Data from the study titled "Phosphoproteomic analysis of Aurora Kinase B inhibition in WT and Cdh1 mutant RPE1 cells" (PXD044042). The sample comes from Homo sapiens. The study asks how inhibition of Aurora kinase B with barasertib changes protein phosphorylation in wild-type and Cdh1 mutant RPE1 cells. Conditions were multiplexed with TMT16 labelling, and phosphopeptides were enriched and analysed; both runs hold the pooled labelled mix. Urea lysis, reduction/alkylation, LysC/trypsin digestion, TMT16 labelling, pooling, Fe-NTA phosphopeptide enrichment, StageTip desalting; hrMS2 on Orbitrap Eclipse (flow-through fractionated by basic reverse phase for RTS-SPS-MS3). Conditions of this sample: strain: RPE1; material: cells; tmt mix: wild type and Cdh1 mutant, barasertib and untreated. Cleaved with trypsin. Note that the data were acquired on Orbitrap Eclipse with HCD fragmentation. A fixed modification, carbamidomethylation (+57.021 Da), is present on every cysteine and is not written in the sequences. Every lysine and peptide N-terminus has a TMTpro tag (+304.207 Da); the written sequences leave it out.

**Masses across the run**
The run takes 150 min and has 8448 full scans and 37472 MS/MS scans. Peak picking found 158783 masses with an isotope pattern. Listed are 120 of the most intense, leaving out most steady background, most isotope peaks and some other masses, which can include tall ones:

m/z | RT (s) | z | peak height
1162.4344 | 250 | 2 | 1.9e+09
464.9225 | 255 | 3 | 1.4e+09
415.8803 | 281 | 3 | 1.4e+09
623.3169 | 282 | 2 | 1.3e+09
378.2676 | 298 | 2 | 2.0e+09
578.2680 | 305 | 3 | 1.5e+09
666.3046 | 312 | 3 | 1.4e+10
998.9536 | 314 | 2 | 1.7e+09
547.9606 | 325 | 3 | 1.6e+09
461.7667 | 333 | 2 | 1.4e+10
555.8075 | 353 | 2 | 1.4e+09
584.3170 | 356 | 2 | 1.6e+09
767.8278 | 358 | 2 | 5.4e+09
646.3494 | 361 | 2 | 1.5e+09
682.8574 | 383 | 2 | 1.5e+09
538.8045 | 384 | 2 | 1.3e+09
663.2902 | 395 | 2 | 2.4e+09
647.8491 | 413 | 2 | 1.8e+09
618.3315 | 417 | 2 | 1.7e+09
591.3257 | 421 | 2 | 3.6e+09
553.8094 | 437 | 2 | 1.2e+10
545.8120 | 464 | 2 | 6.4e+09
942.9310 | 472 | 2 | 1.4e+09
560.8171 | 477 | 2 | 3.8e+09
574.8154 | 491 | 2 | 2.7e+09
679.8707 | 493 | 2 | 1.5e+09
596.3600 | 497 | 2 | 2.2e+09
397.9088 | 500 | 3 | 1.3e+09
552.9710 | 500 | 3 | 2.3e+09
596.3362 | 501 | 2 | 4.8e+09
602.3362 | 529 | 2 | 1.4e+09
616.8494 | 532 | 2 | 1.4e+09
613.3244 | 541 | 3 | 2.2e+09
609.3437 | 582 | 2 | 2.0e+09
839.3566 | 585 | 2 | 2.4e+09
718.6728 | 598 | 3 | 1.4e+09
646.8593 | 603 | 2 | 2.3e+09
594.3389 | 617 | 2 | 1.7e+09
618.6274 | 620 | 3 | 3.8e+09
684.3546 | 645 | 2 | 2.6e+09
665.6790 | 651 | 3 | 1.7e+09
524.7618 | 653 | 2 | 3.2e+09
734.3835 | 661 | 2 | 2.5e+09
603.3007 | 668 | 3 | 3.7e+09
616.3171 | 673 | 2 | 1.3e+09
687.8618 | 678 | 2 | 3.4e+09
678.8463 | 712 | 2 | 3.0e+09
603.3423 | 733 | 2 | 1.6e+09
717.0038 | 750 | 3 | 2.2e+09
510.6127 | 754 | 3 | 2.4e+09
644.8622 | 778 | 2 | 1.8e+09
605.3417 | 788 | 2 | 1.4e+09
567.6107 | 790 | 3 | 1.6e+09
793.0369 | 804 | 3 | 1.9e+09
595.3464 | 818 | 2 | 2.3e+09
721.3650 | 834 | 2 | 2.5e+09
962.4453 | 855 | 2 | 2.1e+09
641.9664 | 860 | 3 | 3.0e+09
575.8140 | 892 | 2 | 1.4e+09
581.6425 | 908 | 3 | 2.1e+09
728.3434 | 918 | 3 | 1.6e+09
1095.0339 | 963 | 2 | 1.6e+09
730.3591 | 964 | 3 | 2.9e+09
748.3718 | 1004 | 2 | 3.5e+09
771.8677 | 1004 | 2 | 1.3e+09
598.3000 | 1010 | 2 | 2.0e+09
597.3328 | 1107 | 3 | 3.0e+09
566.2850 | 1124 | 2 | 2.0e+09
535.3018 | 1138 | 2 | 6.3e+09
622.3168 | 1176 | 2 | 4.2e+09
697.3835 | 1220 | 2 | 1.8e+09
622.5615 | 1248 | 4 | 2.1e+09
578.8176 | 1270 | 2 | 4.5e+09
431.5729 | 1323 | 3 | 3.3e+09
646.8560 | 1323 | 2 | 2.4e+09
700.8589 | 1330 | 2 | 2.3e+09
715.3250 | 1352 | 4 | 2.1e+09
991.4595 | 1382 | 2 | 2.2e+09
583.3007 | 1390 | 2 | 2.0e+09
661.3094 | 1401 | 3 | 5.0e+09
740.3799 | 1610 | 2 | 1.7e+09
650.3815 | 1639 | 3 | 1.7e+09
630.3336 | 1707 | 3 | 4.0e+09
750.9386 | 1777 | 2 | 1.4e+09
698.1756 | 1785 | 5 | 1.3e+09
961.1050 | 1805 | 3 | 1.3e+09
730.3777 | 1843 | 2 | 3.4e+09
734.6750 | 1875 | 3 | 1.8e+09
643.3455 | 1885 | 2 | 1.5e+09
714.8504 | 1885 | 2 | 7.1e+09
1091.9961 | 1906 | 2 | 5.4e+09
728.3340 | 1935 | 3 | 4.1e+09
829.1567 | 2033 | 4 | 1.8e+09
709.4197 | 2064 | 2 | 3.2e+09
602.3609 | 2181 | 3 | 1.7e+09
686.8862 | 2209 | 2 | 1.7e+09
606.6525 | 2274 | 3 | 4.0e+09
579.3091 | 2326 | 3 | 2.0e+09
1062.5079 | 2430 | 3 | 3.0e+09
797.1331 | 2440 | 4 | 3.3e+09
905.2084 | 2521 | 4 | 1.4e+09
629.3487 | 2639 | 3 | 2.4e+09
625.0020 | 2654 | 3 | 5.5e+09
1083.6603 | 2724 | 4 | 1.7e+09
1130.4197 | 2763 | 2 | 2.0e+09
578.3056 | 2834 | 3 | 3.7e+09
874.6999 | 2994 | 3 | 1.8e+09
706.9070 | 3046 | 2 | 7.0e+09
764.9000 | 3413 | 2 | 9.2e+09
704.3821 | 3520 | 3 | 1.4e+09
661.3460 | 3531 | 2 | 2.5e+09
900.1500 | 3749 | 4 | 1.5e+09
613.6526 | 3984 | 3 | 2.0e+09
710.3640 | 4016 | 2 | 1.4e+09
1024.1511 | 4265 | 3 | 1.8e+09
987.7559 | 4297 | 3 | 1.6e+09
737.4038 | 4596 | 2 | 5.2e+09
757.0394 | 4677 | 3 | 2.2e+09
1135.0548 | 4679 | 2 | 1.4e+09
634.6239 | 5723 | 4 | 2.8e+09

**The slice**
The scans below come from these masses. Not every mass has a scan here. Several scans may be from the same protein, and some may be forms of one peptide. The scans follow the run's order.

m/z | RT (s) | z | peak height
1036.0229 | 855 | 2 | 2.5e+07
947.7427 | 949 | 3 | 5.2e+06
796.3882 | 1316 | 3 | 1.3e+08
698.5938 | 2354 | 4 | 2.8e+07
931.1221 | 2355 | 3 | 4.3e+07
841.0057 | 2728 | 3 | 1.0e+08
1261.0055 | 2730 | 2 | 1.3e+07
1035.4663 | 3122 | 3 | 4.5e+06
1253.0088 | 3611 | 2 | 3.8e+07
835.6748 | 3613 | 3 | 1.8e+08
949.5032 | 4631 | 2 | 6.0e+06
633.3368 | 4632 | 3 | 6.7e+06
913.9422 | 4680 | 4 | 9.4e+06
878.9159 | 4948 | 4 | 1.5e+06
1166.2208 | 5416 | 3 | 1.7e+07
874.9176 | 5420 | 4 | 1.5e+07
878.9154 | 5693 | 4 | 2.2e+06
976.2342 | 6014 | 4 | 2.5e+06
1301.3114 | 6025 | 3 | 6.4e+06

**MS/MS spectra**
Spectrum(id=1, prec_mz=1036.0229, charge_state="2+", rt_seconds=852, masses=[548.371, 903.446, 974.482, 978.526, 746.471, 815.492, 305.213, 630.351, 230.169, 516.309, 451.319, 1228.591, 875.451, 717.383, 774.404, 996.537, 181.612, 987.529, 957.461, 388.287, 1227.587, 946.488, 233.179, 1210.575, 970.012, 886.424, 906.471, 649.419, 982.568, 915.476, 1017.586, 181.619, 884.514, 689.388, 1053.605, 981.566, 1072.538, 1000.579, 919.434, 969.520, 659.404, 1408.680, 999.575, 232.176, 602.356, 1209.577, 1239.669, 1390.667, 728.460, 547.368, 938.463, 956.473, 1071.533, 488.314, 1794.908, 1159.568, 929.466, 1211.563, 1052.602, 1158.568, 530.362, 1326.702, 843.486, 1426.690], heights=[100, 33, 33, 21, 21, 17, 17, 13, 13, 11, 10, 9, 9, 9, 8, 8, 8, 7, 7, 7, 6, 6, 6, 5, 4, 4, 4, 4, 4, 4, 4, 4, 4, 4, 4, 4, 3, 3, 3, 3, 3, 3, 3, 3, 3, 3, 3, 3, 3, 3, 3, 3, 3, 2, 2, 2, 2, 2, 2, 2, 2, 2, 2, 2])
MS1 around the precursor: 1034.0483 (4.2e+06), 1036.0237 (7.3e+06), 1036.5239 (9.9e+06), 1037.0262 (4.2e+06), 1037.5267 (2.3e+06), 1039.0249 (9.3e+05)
Ions assigned:
y1+ 451.319
y2+ 548.371
y3+ 649.419
y4+ 746.471
b2+ 516.309
b3+ 630.351
b4+ 717.383
b5+ 774.404
b6+ 903.446
b7+ 974.482
b8+ 1071.533
b9+ 1158.568
y2-H2O+ 530.362
y4-H2O+ 728.460
y5-H3PO4+ 815.492
y7-H3PO4+ 999.575
b6-NH3+ 886.424
b7-H2O+ 956.473
b7-NH3+ 957.461
b10-H3PO4+ 1227.587
a2+ 488.314
a3+ 602.356
a4+ 689.388
a6+ 875.451
a7+ 946.488
cleaved tag 305.213
y7-H3PO4+ 13C 1000.579
b9+ 13C 1159.568
Candidate peptides:
1. PNNSGEAPSS[Phospho]PTPK [firm, 99%]
From: DNA ligase 3 (LIG3, P49916)

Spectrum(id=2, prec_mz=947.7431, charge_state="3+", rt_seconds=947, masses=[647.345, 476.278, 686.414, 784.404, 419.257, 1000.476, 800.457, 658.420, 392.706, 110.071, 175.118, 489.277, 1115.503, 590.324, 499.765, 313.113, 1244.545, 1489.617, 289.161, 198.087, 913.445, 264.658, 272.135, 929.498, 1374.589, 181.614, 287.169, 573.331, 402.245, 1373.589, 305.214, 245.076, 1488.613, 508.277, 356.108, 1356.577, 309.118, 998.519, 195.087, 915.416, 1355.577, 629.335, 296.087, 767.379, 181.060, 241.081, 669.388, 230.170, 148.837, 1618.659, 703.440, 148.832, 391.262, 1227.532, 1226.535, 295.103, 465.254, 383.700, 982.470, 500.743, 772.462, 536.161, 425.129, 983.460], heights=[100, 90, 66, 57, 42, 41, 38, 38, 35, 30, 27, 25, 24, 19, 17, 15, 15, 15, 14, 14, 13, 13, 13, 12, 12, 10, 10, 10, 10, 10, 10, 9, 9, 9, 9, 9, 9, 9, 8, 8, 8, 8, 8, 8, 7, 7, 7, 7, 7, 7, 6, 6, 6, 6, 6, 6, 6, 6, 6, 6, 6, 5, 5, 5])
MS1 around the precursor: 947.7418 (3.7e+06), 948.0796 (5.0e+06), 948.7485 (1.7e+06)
Ions assigned:
y1+ 175.118
y2+ 289.161
y3+ 402.245
y4+ 489.277
y5+ 590.324
y6+ 647.345
y7+ 784.404
y7++ 392.706
y8+ 913.445
y9+ 1000.476
y9++ 500.743
y10+ 1115.503
y11+ 1244.545
y12+ 1373.589
y13+ 1488.613
b1+ 419.257
b2+ 476.278
b3+ 573.331
b4+ 686.414
b5+ 800.457
b6+ 929.498
y2-NH3+ 272.135
y6-H2O+ 629.335
y7-NH3+ 767.379
y7-H2O++ 383.700
y9-H2O+ 982.470
y9-NH3+ 983.460
y11-H2O+ 1226.535
y12-H2O+ 1355.577
b4-NH3+ 669.388
b7-H3PO4+ 998.519
a1+ 391.262
a4+ 658.420
a5+ 772.462
internal HG 195.087
internal ED 245.076
Imm-H 110.071
cleaved tag 305.214
y11-H2O+ 13C 1227.532
y12-H2O+ 13C 1356.577
y12+ 13C 1374.589
y13+ 13C 1489.617
Candidate peptides:
1. NGPLNES[Phospho]QEDEEDSEHGTSLNR [firm, 99%]
From: Serine/threonine-protein kinase TAO3 (TAOK3, Q9H2K8)

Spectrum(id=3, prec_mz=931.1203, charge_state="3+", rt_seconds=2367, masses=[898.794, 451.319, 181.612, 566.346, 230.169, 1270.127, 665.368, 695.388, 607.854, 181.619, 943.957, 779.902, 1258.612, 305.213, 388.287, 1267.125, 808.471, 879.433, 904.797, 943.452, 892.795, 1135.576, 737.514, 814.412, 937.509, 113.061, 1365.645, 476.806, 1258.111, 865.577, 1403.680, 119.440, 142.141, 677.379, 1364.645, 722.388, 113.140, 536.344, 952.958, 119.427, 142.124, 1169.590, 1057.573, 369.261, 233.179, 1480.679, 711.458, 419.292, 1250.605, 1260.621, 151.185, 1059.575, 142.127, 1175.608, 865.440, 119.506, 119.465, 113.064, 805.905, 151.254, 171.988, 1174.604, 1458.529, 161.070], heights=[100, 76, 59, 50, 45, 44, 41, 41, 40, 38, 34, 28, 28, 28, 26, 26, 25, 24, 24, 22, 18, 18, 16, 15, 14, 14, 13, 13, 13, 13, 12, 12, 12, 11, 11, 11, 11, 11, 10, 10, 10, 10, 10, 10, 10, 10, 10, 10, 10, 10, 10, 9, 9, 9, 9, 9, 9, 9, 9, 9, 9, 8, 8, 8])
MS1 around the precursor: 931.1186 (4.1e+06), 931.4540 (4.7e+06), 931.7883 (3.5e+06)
Ions assigned:
y1+ 451.319
y2+ 566.346
y3+ 695.388
y4+ 808.471
y5+ 937.509
b1+ 737.514
b1++ 369.261
b2+ 865.577
b3++ 476.806
b5++ 607.854
b6++ 665.368
b7++ 722.388
b8++ 779.902
y3-H2O+ 677.379
y7-H3PO4+ 1135.576
y8-H3PO4+ 1250.605
y9-H3PO4+ 1364.645
b9-H3PO4++ 814.412
b11-H3PO4++ 943.452
cleaved tag 305.213
b11-H3PO4++ 13C 943.957
y9-H3PO4+ 13C 1365.645
Candidate peptides:
1. KQSFDDNDS[Phospho]EELEDK [firm, 99%]
From: Eukaryotic translation initiation factor 5B (EIF5B, O60841)

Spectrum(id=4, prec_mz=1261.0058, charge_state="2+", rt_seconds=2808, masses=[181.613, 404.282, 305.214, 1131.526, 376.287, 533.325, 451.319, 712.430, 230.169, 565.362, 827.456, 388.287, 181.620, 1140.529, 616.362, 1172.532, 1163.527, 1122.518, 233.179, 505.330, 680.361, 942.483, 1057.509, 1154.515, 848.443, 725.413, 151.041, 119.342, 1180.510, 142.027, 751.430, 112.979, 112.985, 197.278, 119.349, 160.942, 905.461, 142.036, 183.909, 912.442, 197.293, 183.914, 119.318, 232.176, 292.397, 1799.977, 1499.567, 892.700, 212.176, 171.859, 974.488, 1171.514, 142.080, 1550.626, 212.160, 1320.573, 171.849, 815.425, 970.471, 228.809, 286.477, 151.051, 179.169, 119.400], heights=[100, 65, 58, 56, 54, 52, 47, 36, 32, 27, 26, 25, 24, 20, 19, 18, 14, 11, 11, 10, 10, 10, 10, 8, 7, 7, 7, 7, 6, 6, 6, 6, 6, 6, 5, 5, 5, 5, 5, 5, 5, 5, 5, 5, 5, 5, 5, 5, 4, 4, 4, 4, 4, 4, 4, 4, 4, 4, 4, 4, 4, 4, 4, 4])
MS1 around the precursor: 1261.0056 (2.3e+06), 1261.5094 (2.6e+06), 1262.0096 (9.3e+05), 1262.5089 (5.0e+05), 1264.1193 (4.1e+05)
Ions assigned:
y1+ 451.319
y2+ 565.362
y3+ 712.430
y4+ 827.456
y5+ 942.483
y6+ 1057.509
y7+ 1172.532
b1+ 404.282
b2+ 533.325
b3+ 680.361
y7-H2O+ 1154.515
b3-CH4SO+ 616.362
b5-H3PO4+ 912.442
a1+ 376.287
a2+ 505.330
cleaved tag 305.214
Candidate peptides:
1. VEM[Oxidation]YS[Phospho]GS[Phospho]DDDDDFNK [good, 90%]
2. VEM[Oxidation]Y[Phospho]S[Phospho]GSDDDDDFNK [speculative, 5%]
The doubt is over which residue is modified.
From: Eukaryotic translation initiation factor 5B (EIF5B, O60841)

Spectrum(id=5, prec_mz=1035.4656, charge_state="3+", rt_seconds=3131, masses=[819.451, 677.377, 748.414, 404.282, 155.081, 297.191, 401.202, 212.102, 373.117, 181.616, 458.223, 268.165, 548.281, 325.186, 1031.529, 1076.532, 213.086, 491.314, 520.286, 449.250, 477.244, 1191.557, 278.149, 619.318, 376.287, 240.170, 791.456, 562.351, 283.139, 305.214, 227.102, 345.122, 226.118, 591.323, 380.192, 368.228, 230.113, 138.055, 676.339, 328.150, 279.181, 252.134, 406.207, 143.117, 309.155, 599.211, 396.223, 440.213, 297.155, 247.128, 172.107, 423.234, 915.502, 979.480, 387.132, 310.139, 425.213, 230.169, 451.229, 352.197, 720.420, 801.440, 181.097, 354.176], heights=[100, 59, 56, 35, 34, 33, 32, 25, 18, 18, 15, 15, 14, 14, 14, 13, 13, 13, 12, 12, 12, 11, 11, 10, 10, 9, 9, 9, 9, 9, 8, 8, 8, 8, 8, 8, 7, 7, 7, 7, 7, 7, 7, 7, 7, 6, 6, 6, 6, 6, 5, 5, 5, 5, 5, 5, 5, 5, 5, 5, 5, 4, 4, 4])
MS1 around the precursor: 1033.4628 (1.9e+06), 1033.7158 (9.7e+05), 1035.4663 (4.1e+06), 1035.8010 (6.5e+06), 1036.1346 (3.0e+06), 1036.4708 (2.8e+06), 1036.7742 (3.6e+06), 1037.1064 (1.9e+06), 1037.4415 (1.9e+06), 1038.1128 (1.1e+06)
Ions assigned:
y2+ 247.128
y4+ 401.202
y5+ 458.223
y12+ 979.480
y13+ 1076.532
b1+ 404.282
b2+ 491.314
b3+ 562.351
b4+ 677.377
b5+ 748.414
b6+ 819.451
b8+ 1031.529
b9+ 1191.557
y5-H2O+ 440.213
b6-H2O+ 801.440
a1+ 376.287
a5+ 720.420
a6+ 791.456
internal PG 155.081
internal GPG 212.102
internal PD 213.086
internal PGA 226.118
internal PE 227.102
internal PPG 252.134
internal PGI 268.165
internal GPGA 283.139
internal PGAA 297.155
internal PGPG 309.155
internal PET-H2O 310.139
internal GPGI 325.186
internal PET 328.150
internal PDC 373.117
internal PGPGA 380.192
internal CPE 387.132
internal PPGPG 406.207
internal PGAAAG 425.213
internal PGPGAA 451.229
internal PPGPGA 477.244
internal PDCPE 599.211
cleaved tag 305.214
Candidate peptides:
1. VSADAAPDCPETSNQT[Phospho]PPGPGAAAGPGID [tentative, 50%]
2. VSADAAPDCPETS[Phospho]NQTPPGPGAAAGPGID [speculative, 25%]
3. VSADAAPDCPET[Phospho]SNQTPPGPGAAAGPGID [speculative, 15%]
The doubt is over which residue is modified.
From: tRNA (guanine(26)-N(2))-dimethyltransferase (TRMT1, Q9NXH9)

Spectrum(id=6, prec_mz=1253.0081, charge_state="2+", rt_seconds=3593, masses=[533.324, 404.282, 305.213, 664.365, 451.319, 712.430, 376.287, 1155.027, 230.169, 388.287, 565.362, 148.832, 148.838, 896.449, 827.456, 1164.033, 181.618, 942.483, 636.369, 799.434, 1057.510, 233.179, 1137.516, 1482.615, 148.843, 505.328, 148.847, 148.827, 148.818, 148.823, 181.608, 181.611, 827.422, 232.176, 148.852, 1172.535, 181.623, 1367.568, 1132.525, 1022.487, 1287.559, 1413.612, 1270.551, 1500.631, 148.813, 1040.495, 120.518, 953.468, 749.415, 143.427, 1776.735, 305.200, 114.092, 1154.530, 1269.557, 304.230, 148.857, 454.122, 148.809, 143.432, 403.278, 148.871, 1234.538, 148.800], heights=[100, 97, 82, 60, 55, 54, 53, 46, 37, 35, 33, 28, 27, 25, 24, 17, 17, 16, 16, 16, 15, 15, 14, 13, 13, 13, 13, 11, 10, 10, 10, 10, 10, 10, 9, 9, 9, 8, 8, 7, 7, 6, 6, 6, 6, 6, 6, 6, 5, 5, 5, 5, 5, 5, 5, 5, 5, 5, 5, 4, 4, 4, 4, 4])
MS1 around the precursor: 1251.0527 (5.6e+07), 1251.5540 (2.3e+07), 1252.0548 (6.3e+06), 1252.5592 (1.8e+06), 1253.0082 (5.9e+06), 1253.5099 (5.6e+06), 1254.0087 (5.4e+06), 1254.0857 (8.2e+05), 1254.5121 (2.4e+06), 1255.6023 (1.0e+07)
Against scan 4, the neutral mass is about 16.00 Da lighter. Shared peaks include that scan's b2+, y1+, y2+, y3+, y4+, y5+, y6+ and y7+. Moved by the same mass: scan 4's b3+ to 664.365.
Ions assigned:
y1+ 451.319
y2+ 565.362
y3+ 712.430
y4+ 827.456
y5+ 942.483
y6+ 1057.510
y7+ 1172.535
y8+ 1287.559
b1+ 404.282
b2+ 533.324
b3+ 664.365
b4+ 827.422
y7-H2O+ 1154.530
y8-H2O+ 1269.557
y10-H3PO4+ 1413.612
b5-H3PO4+ 896.449
b6-H3PO4+ 953.468
a1+ 376.287
a2+ 505.328
a3+ 636.369
a4+ 799.434
cleaved tag 305.213
y8-H2O+ 13C 1270.551
Candidate peptides:
1. VEMYS[Phospho]GS[Phospho]DDDDDFNK [firm, 99%]
From: Eukaryotic translation initiation factor 5B (EIF5B, O60841)

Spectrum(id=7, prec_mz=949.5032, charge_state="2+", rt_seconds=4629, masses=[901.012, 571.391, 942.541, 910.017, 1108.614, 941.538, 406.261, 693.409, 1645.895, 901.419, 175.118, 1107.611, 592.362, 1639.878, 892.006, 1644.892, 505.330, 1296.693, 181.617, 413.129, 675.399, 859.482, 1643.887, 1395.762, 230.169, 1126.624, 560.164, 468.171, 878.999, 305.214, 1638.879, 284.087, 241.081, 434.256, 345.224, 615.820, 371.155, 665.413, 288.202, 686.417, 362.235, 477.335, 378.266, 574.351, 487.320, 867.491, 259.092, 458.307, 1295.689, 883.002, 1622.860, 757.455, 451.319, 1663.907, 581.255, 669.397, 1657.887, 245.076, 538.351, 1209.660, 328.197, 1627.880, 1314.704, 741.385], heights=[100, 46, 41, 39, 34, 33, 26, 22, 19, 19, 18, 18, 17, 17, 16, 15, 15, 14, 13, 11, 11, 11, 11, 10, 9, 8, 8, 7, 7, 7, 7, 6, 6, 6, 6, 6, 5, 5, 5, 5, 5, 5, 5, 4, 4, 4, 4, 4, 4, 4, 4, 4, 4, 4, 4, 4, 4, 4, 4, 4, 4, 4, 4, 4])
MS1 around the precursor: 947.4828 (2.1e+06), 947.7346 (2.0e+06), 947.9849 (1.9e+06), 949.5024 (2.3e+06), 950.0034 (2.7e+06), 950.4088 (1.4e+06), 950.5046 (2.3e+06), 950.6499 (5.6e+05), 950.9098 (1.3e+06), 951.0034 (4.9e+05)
Ions assigned:
y1+ 175.118
y2+ 288.202
y3+ 345.224
y4+ 458.307
y5+ 571.391
y6+ 686.417
y7+ 757.455
y9+ 941.538
b1+ 406.261
b2+ 505.330
b3+ 592.362
b4+ 693.409
y3-NH3+ 328.197
y6-NH3+ 669.397
y11-H3PO4+ 1107.611
y13-H3PO4+ 1295.689
b2-H2O+ 487.320
b3-H2O+ 574.351
b4-H2O+ 675.399
b6-H3PO4+ 859.482
a1+ 378.266
a2+ 477.335
a4+ 665.413
internal PSAD 371.155
cleaved tag 305.214
Candidate peptides:
1. TVSTPS[Phospho]PSADLLGLR [firm, 99%]
From: AP-2 complex subunit alpha-1 (AP2A1, O95782)

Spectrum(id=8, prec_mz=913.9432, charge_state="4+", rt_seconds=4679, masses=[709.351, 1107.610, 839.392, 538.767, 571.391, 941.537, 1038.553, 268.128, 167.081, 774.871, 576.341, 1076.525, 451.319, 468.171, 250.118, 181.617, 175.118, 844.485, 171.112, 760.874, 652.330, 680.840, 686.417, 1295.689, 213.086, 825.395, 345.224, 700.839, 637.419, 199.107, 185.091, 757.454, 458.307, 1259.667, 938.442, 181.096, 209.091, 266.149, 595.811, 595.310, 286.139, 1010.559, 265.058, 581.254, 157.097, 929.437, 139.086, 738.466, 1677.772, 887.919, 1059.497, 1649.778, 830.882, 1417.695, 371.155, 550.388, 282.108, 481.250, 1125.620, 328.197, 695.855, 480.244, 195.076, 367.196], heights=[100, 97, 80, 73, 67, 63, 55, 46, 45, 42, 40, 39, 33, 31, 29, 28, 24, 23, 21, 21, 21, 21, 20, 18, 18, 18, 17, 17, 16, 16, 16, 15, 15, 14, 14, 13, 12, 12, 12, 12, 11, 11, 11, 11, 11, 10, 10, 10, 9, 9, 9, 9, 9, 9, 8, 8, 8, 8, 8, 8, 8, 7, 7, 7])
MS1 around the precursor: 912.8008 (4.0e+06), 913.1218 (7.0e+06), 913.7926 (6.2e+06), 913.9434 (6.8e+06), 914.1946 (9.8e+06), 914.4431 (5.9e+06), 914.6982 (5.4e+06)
Relative to scan 7, this peptide measures about 1754.75 Da heavier. Shared peaks include that scan's y1+, y3+, y4+, y5+, y6+, y7+ and y9+.
Ions assigned:
y1+ 175.118
y3+ 345.224
y4+ 458.307
y5+ 571.391
y6+ 686.417
y7+ 757.454
y8+ 844.485
y9+ 941.537
b2+ 576.341
b6++ 481.250
b7+ 1076.525
b7++ 538.767
b8++ 595.310
b9++ 652.330
b10++ 680.840
b11+ 1417.695
b11++ 709.351
b12++ 774.871
b13+ 1677.772
b13++ 839.392
b14++ 887.919
b15++ 938.442
y3-NH3+ 328.197
y10-H3PO4+ 1010.559
y11-H3PO4+ 1107.610
y13-H3PO4+ 1295.689
b7-NH3+ 1059.497
b11-NH3++ 700.839
b13-NH3++ 830.882
b15-H2O++ 929.437
a13+ 1649.778
internal PS-CO 157.097
internal PS-H2O 167.081
internal LG 171.112
internal PT-H2O 181.096
internal PS 185.091
internal PT 199.107
internal DP 213.086
internal PS[Phospho] 265.058
internal TPS-H2O 268.128
internal TPS 286.139
internal PSAD 371.155
b8++ 13C 595.811
Candidate peptides:
1. RDPSSNDINGGMEPTPSTVSTPS[Phospho]PSADLLGLR [good, 90%]
From: AP-2 complex subunit alpha-1 (AP2A1, O95782)

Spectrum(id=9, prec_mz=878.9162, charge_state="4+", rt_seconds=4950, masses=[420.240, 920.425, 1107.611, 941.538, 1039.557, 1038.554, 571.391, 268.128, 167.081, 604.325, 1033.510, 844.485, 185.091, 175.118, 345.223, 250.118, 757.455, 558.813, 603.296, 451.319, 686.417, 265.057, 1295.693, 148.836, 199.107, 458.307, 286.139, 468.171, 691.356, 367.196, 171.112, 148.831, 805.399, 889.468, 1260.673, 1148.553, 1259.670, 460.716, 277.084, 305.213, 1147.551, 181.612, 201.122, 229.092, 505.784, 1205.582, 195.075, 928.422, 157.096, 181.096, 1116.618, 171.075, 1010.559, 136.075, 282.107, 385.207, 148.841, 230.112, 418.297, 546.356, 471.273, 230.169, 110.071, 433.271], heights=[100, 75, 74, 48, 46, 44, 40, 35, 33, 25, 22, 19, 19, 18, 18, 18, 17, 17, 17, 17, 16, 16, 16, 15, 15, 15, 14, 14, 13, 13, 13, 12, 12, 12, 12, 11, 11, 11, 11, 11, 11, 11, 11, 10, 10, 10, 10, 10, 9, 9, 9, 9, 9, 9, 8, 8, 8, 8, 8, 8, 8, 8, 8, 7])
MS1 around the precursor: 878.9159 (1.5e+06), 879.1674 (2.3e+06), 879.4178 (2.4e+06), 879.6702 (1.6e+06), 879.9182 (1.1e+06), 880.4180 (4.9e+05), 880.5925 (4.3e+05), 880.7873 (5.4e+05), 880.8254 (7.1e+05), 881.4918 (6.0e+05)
Against scan 8, this peptide measures about 140.11 Da lighter. Shared peaks include that scan's y1+, y3+, y4+, y5+, y6+, y7+, y8+ and y9+.
Ions assigned:
y1+ 175.118
y3+ 345.223
y4+ 458.307
y5+ 571.391
y6+ 686.417
y7+ 757.455
y8+ 844.485
y9+ 941.538
y9++ 471.273
y11+ 1205.582
y11++ 603.296
b1+ 420.240
b3+ 604.325
b4+ 691.356
b5+ 805.399
b6+ 920.425
b7+ 1033.510
b8+ 1147.551
y10-H3PO4+ 1010.559
y10-H3PO4++ 505.784
y11-H3PO4+ 1107.611
y13-H3PO4+ 1295.693
internal PS-CO 157.096
internal PS-H2O 167.081
internal LG 171.112
internal PT-H2O 181.096
internal PS 185.091
internal PT 199.107
internal TV 201.122
internal NGG 229.092
internal PS[Phospho] 265.057
internal TPS-H2O 268.128
internal M[Oxidation]E 277.084
internal TPS 286.139
internal PSTV 385.207
cleaved tag 305.213
b8+ 13C 1148.553
Candidate peptides:
1. DPSSNDINGGM[Oxidation]EPTPSTVSTPS[Phospho]PSADLLGLR [firm, 99%]
From: AP-2 complex subunit alpha-1 (AP2A1, O95782)

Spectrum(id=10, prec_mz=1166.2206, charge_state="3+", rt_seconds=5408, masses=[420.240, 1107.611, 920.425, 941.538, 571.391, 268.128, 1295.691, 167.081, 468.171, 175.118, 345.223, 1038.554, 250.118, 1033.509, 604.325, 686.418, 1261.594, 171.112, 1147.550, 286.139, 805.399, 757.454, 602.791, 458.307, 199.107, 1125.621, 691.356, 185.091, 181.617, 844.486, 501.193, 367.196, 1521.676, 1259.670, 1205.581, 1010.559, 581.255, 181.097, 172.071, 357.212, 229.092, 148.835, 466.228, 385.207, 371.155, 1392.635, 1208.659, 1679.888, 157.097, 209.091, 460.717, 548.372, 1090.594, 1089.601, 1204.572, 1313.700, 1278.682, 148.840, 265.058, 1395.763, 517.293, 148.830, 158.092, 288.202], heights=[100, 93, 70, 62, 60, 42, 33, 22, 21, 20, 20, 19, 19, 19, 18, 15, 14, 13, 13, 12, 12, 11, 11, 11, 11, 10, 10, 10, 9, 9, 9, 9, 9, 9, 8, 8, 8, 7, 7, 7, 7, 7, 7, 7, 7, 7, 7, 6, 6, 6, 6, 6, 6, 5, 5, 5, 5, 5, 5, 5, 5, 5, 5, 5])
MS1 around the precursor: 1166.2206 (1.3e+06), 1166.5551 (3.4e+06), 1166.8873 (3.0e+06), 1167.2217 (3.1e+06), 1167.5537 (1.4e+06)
Relative to scan 9, this peptide measures about 16.00 Da lighter. The peaks in common include scan 9's y3+, y4+, y5+, y6+, y7+, y8+, y9+ and y11+.
Ions assigned:
y1+ 175.118
y2+ 288.202
y3+ 345.223
y4+ 458.307
y5+ 571.391
y6+ 686.418
y7+ 757.454
y8+ 844.486
y9+ 941.538
y11+ 1205.581
b1+ 420.240
b2+ 517.293
b3+ 604.325
b4+ 691.356
b5+ 805.399
b6+ 920.425
b7+ 1033.509
b8+ 1147.550
b9+ 1204.572
b10+ 1261.594
b11+ 1392.635
b12+ 1521.676
y1-NH3+ 158.092
y10-H3PO4+ 1010.559
y11-H3PO4+ 1107.611
y12-H3PO4+ 1208.659
y13-H3PO4+ 1295.691
y17-H3PO4+ 1679.888
internal PS-CO 157.097
internal PS-H2O 167.081
internal LG 171.112
internal NG 172.071
internal PT-H2O 181.097
internal PS 185.091
internal PT 199.107
internal NGG 229.092
internal PS[Phospho] 265.058
internal TPS-H2O 268.128
internal TPS 286.139
internal PSAD 371.155
internal PSTV 385.207
internal PSSND 501.193
Candidate peptides:
1. DPSSNDINGGMEPTPSTVSTPS[Phospho]PSADLLGLR [firm, 98%]
From: AP-2 complex subunit alpha-1 (AP2A1, O95782)

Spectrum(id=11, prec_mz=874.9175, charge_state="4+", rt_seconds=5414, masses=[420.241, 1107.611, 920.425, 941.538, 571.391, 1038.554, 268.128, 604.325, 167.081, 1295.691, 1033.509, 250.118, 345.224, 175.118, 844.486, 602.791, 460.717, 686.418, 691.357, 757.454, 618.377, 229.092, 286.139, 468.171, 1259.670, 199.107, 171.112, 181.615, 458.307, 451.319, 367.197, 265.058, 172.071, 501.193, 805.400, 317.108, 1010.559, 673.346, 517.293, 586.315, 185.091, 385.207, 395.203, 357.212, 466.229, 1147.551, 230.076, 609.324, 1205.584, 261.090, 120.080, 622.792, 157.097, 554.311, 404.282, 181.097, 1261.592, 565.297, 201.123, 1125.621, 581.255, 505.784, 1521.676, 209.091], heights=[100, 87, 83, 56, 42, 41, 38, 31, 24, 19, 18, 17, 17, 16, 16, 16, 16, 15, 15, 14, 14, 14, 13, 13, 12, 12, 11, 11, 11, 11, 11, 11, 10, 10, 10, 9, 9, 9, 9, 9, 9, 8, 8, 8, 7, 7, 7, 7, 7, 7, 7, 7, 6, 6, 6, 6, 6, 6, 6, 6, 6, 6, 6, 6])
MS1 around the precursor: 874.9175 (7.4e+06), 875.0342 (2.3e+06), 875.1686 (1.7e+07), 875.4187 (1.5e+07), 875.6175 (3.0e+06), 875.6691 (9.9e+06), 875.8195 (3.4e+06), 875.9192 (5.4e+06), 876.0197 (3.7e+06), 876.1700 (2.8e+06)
The same neutral mass as scan 10, in a different charge state and at about the same time. The peaks in common include scan 10's y3+, y4+, y5+, y6+, y7+, y8+, y9+ and y11+.
Ions assigned:
y1+ 175.118
y3+ 345.224
y4+ 458.307
y5+ 571.391
y6+ 686.418
y7+ 757.454
y8+ 844.486
y9+ 941.538
y11+ 1205.584
b1+ 420.241
b2+ 517.293
b3+ 604.325
b4+ 691.357
b5+ 805.400
b6+ 920.425
b7+ 1033.509
b8+ 1147.551
b10+ 1261.592
b12+ 1521.676
y10-H3PO4+ 1010.559
y10-H3PO4++ 505.784
y11-H3PO4+ 1107.611
y11-H3PO4++ 554.311
y13-H3PO4+ 1295.691
b3-H2O+ 586.315
b4-H2O+ 673.346
internal PS-CO 157.097
internal PS-H2O 167.081
internal LG 171.112
internal NG 172.071
internal PT-H2O 181.097
internal PS 185.091
internal PT 199.107
internal TV 201.123
internal NGG 229.092
internal ND 230.076
internal ME 261.090
internal PS[Phospho] 265.058
internal TPS-H2O 268.128
internal TPS 286.139
internal SND 317.108
internal PSTV 385.207
internal PSSND 501.193
Candidate peptides:
1. DPSSNDINGGMEPTPSTVSTPS[Phospho]PSADLLGLR [firm, 99%]
From: AP-2 complex subunit alpha-1 (AP2A1, O95782)

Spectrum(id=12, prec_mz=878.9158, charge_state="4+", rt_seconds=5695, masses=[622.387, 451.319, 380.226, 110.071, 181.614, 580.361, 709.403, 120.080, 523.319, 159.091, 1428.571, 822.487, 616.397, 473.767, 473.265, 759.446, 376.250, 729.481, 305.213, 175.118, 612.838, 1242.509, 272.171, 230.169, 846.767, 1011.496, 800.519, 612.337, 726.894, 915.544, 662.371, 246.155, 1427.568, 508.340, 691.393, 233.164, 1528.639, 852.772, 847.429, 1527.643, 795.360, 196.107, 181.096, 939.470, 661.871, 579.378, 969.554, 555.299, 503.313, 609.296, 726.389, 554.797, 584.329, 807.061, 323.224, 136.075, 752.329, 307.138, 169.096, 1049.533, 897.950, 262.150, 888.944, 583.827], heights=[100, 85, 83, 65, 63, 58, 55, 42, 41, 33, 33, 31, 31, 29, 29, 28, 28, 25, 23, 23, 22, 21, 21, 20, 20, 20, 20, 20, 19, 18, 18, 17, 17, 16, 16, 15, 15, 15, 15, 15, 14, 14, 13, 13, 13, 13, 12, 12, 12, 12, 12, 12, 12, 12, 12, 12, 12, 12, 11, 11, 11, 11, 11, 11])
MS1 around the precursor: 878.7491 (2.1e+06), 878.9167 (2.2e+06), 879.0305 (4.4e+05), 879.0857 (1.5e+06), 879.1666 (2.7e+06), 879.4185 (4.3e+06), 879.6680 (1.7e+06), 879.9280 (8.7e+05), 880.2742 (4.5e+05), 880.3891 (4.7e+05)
Ions assigned: nothing assigned
Candidate peptides: no confident match
Part of the spectrum fits: AFVHWYVGEGMEEGEFSEAR (3+), giving y1+ 175.118, y2+ 246.155, b2+ 523.319, y5+ 609.296, b3+ 622.387, b4+ 759.446, y7+ 795.360, y13+ 1427.568

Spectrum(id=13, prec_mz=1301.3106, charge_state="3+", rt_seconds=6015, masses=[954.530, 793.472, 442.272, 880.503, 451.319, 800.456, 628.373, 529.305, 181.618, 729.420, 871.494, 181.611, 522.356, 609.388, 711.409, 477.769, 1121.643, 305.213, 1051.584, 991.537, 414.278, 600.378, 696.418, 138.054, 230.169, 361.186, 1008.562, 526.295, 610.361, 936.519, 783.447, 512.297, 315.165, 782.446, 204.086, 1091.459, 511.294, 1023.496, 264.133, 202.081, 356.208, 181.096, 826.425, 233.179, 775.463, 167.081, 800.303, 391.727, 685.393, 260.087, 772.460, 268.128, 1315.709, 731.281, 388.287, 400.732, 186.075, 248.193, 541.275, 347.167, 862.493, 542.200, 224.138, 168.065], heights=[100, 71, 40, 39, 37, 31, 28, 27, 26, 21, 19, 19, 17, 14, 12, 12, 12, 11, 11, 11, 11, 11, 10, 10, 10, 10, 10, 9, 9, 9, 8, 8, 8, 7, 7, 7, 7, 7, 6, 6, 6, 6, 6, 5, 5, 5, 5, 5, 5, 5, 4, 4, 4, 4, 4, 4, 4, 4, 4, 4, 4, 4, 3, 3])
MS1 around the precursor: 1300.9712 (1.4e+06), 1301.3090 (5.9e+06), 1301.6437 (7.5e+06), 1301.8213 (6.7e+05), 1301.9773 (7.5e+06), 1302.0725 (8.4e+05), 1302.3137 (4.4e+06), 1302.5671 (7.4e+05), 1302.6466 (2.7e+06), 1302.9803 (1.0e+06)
Ions assigned:
y1+ 451.319
y2+ 522.356
y3+ 609.388
y4+ 696.418
y5+ 793.472
y6+ 880.503
y7+ 1008.562
y8+ 1121.643
b1+ 442.272
b2+ 529.305
b3+ 628.373
b4+ 729.420
b5+ 800.456
b5++ 400.732
b6+ 871.494
y5-H2O+ 775.463
y6-H2O+ 862.493
y7-NH3+ 991.537
b2-H2O+ 511.294
b3-H2O+ 610.361
b4-H2O+ 711.409
b4-H2O++ 356.208
b5-H2O+ 782.446
b5-H2O++ 391.727
b7-H3PO4+ 954.530
b7-H3PO4++ 477.769
b8-H3PO4+ 1051.584
b8-H3PO4++ 526.295
a1+ 414.278
a3+ 600.378
a5+ 772.460
internal SN 202.081
internal SGD 260.087
internal LSN 315.165
cleaved tag 305.213
Candidate peptides:
1. HSVTAAT[Phospho]PPPS[Phospho]PTSGESGDLLSNLLQSPSSAK [tentative, 40%]
2. HSVTAAT[Phospho]PPPSPTSGESGDLLS[Phospho]NLLQSPSSAK [speculative, 30%]
3. HSVTAAT[Phospho]PPPSPTSGES[Phospho]GDLLSNLLQSPSSAK [speculative, 15%]
4. HSVTAAT[Phospho]PPPSPTS[Phospho]GESGDLLSNLLQSPSSAK [speculative, 10%]
The doubt is over which residue is modified.
From: Exportin-6 (XPO6, Q96QU8)

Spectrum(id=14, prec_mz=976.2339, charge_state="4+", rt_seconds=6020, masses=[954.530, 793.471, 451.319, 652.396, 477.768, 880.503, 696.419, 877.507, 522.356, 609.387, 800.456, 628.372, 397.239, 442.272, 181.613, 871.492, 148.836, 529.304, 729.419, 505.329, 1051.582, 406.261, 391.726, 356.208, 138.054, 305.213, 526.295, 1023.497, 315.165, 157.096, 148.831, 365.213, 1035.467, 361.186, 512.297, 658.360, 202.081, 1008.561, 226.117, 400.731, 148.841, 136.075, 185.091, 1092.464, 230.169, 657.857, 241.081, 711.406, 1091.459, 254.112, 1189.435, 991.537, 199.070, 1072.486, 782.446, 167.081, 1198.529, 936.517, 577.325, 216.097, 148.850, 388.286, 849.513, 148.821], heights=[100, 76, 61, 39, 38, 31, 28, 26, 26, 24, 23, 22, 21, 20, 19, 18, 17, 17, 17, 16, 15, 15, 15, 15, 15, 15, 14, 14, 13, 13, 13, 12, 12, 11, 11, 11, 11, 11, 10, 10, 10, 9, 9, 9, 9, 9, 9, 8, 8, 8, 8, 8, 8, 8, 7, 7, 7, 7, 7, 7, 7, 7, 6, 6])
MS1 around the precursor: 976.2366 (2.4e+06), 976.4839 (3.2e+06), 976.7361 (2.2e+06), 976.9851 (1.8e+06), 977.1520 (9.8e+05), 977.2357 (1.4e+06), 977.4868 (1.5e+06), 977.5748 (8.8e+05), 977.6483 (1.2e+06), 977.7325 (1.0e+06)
Ions assigned:
y1+ 451.319
y2+ 522.356
y3+ 609.387
y4+ 696.419
y5+ 793.471
y5++ 397.239
y6+ 880.503
y7+ 1008.561
b1+ 442.272
b2+ 529.304
b3+ 628.372
b4+ 729.419
b4++ 365.213
b5+ 800.456
b5++ 400.731
b6+ 871.492
y2-NH3+ 505.329
y7-NH3+ 991.537
b4-H2O+ 711.406
b4-H2O++ 356.208
b5-H2O+ 782.446
b5-H2O++ 391.726
b7-H3PO4+ 954.530
b7-H3PO4++ 477.768
b8-H3PO4+ 1051.582
b8-H3PO4++ 526.295
internal SP-CO 157.096
internal SP-H2O 167.081
internal SP 185.091
internal SN 202.081
internal QS 216.097
internal LSN 315.165
cleaved tag 305.213
Candidate peptides:
1. HSVTAAT[Phospho]PPPS[Phospho]PTSGESGDLLSNLLQSPSSAK [tentative, 55%]
2. HSVTAAT[Phospho]PPPSPTS[Phospho]GESGDLLSNLLQSPSSAK [speculative, 10%]
3. HSVTAAT[Phospho]PPPSPTSGES[Phospho]GDLLSNLLQSPSSAK [speculative, 10%]
4. HSVTAAT[Phospho]PPPSPTSGESGDLLS[Phospho]NLLQSPSSAK [speculative, 5%]
The doubt is over which residue is modified.
From: Exportin-6 (XPO6, Q96QU8)

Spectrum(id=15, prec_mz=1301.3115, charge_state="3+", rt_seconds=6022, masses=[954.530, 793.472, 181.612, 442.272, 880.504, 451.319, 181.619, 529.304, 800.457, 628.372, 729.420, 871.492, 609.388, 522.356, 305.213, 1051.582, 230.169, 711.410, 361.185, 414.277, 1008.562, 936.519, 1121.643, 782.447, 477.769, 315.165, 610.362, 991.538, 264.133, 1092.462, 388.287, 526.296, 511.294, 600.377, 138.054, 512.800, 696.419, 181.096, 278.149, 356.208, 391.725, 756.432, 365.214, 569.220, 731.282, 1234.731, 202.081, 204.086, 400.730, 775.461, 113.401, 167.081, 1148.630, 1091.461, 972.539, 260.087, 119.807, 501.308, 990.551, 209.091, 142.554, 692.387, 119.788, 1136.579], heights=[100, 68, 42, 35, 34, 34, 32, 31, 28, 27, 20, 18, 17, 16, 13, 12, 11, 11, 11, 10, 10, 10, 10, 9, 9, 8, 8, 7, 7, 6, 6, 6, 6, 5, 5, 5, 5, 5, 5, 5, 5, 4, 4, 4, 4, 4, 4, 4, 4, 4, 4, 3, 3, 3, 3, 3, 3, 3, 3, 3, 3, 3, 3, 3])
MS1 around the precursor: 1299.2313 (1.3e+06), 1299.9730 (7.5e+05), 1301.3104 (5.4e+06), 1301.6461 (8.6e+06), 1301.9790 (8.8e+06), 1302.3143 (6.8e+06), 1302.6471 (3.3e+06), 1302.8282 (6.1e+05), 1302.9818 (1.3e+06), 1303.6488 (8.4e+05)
Ions assigned:
y1+ 451.319
y2+ 522.356
y3+ 609.388
y4+ 696.419
y5+ 793.472
y6+ 880.504
y7+ 1008.562
y8+ 1121.643
y9+ 1234.731
b1+ 442.272
b2+ 529.304
b3+ 628.372
b4+ 729.420
b4++ 365.214
b5+ 800.457
b5++ 400.730
b6+ 871.492
y5-H2O+ 775.461
y7-H2O+ 990.551
y7-NH3+ 991.538
b2-H2O+ 511.294
b3-H2O+ 610.362
b4-H2O+ 711.410
b4-H2O++ 356.208
b5-H2O+ 782.447
b5-H2O++ 391.725
b7-H3PO4+ 954.530
b7-H3PO4++ 477.769
b8-H3PO4+ 1051.582
b8-H3PO4++ 526.296
b9-H3PO4+ 1148.630
a1+ 414.277
a2+ 501.308
a3+ 600.377
internal SN 202.081
internal SGD 260.087
internal LSN 315.165
cleaved tag 305.213
Candidate peptides:
1. HSVTAAT[Phospho]PPPS[Phospho]PTSGESGDLLSNLLQSPSSAK [tentative, 40%]
2. HSVTAAT[Phospho]PPPSPTSGESGDLLS[Phospho]NLLQSPSSAK [speculative, 20%]
3. HSVTAAT[Phospho]PPPSPTSGES[Phospho]GDLLSNLLQSPSSAK [speculative, 10%]
4. HSVTAAT[Phospho]PPPSPTS[Phospho]GESGDLLSNLLQSPSSAK [speculative, 10%]
The doubt is over which residue is modified.
From: Exportin-6 (XPO6, Q96QU8), if the peptide is right

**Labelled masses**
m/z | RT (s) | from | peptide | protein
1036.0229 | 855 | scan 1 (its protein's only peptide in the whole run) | PNNSGEAPSS[Phospho]PTPK | LIG3 (rests on one peptide)
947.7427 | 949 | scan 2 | NGPLNES[Phospho]QEDEEDSEHGTSLNR | TAOK3
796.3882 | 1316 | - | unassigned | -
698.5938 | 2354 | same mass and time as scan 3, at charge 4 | KQSFDDNDS[Phospho]EELEDK | EIF5B
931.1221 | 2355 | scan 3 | KQSFDDNDS[Phospho]EELEDK | EIF5B
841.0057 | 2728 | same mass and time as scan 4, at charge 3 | VEM[Oxidation]YS[Phospho]GS[Phospho]DDDDDFNK (site uncertain) | EIF5B
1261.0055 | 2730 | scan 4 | VEM[Oxidation]YS[Phospho]GS[Phospho]DDDDDFNK (site uncertain) | EIF5B
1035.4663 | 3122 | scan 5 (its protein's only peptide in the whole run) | VSADAAPDCPETSNQT[Phospho]PPGPGAAAGPGID (site uncertain) | TRMT1 (rests on one peptide)
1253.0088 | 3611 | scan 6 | VEMYS[Phospho]GS[Phospho]DDDDDFNK | EIF5B
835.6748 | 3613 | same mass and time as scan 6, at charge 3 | VEMYS[Phospho]GS[Phospho]DDDDDFNK | EIF5B
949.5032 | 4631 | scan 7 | TVSTPS[Phospho]PSADLLGLR | AP2A1
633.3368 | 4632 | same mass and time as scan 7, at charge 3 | TVSTPS[Phospho]PSADLLGLR | AP2A1
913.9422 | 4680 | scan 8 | RDPSSNDINGGMEPTPSTVSTPS[Phospho]PSADLLGLR | AP2A1
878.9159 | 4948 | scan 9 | DPSSNDINGGM[Oxidation]EPTPSTVSTPS[Phospho]PSADLLGLR | AP2A1
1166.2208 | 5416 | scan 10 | DPSSNDINGGMEPTPSTVSTPS[Phospho]PSADLLGLR | AP2A1
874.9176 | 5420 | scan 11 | DPSSNDINGGMEPTPSTVSTPS[Phospho]PSADLLGLR | AP2A1
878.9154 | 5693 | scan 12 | unassigned | -
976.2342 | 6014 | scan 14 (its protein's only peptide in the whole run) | HSVTAAT[Phospho]PPPS[Phospho]PTSGESGDLLSNLLQSPSSAK (site uncertain) | XPO6 (rests on one peptide)
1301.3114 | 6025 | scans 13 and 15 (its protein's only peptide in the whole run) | HSVTAAT[Phospho]PPPS[Phospho]PTSGESGDLLSNLLQSPSSAK (only a guess) | XPO6, if the peptide is right (rests on one peptide)

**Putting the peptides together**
- Scans 3, 4 and 6: 2 peptides of Eukaryotic translation initiation factor 5B (EIF5B, O60841). These scans cover residues 105-119 and 131-145 of its 1220 residues.
- Scans 7, 8, 9, 10 and 11: 3 peptides of AP-2 complex subunit alpha-1 (AP2A1, O95782). These scans cover residues 633-664 of its 977 residues.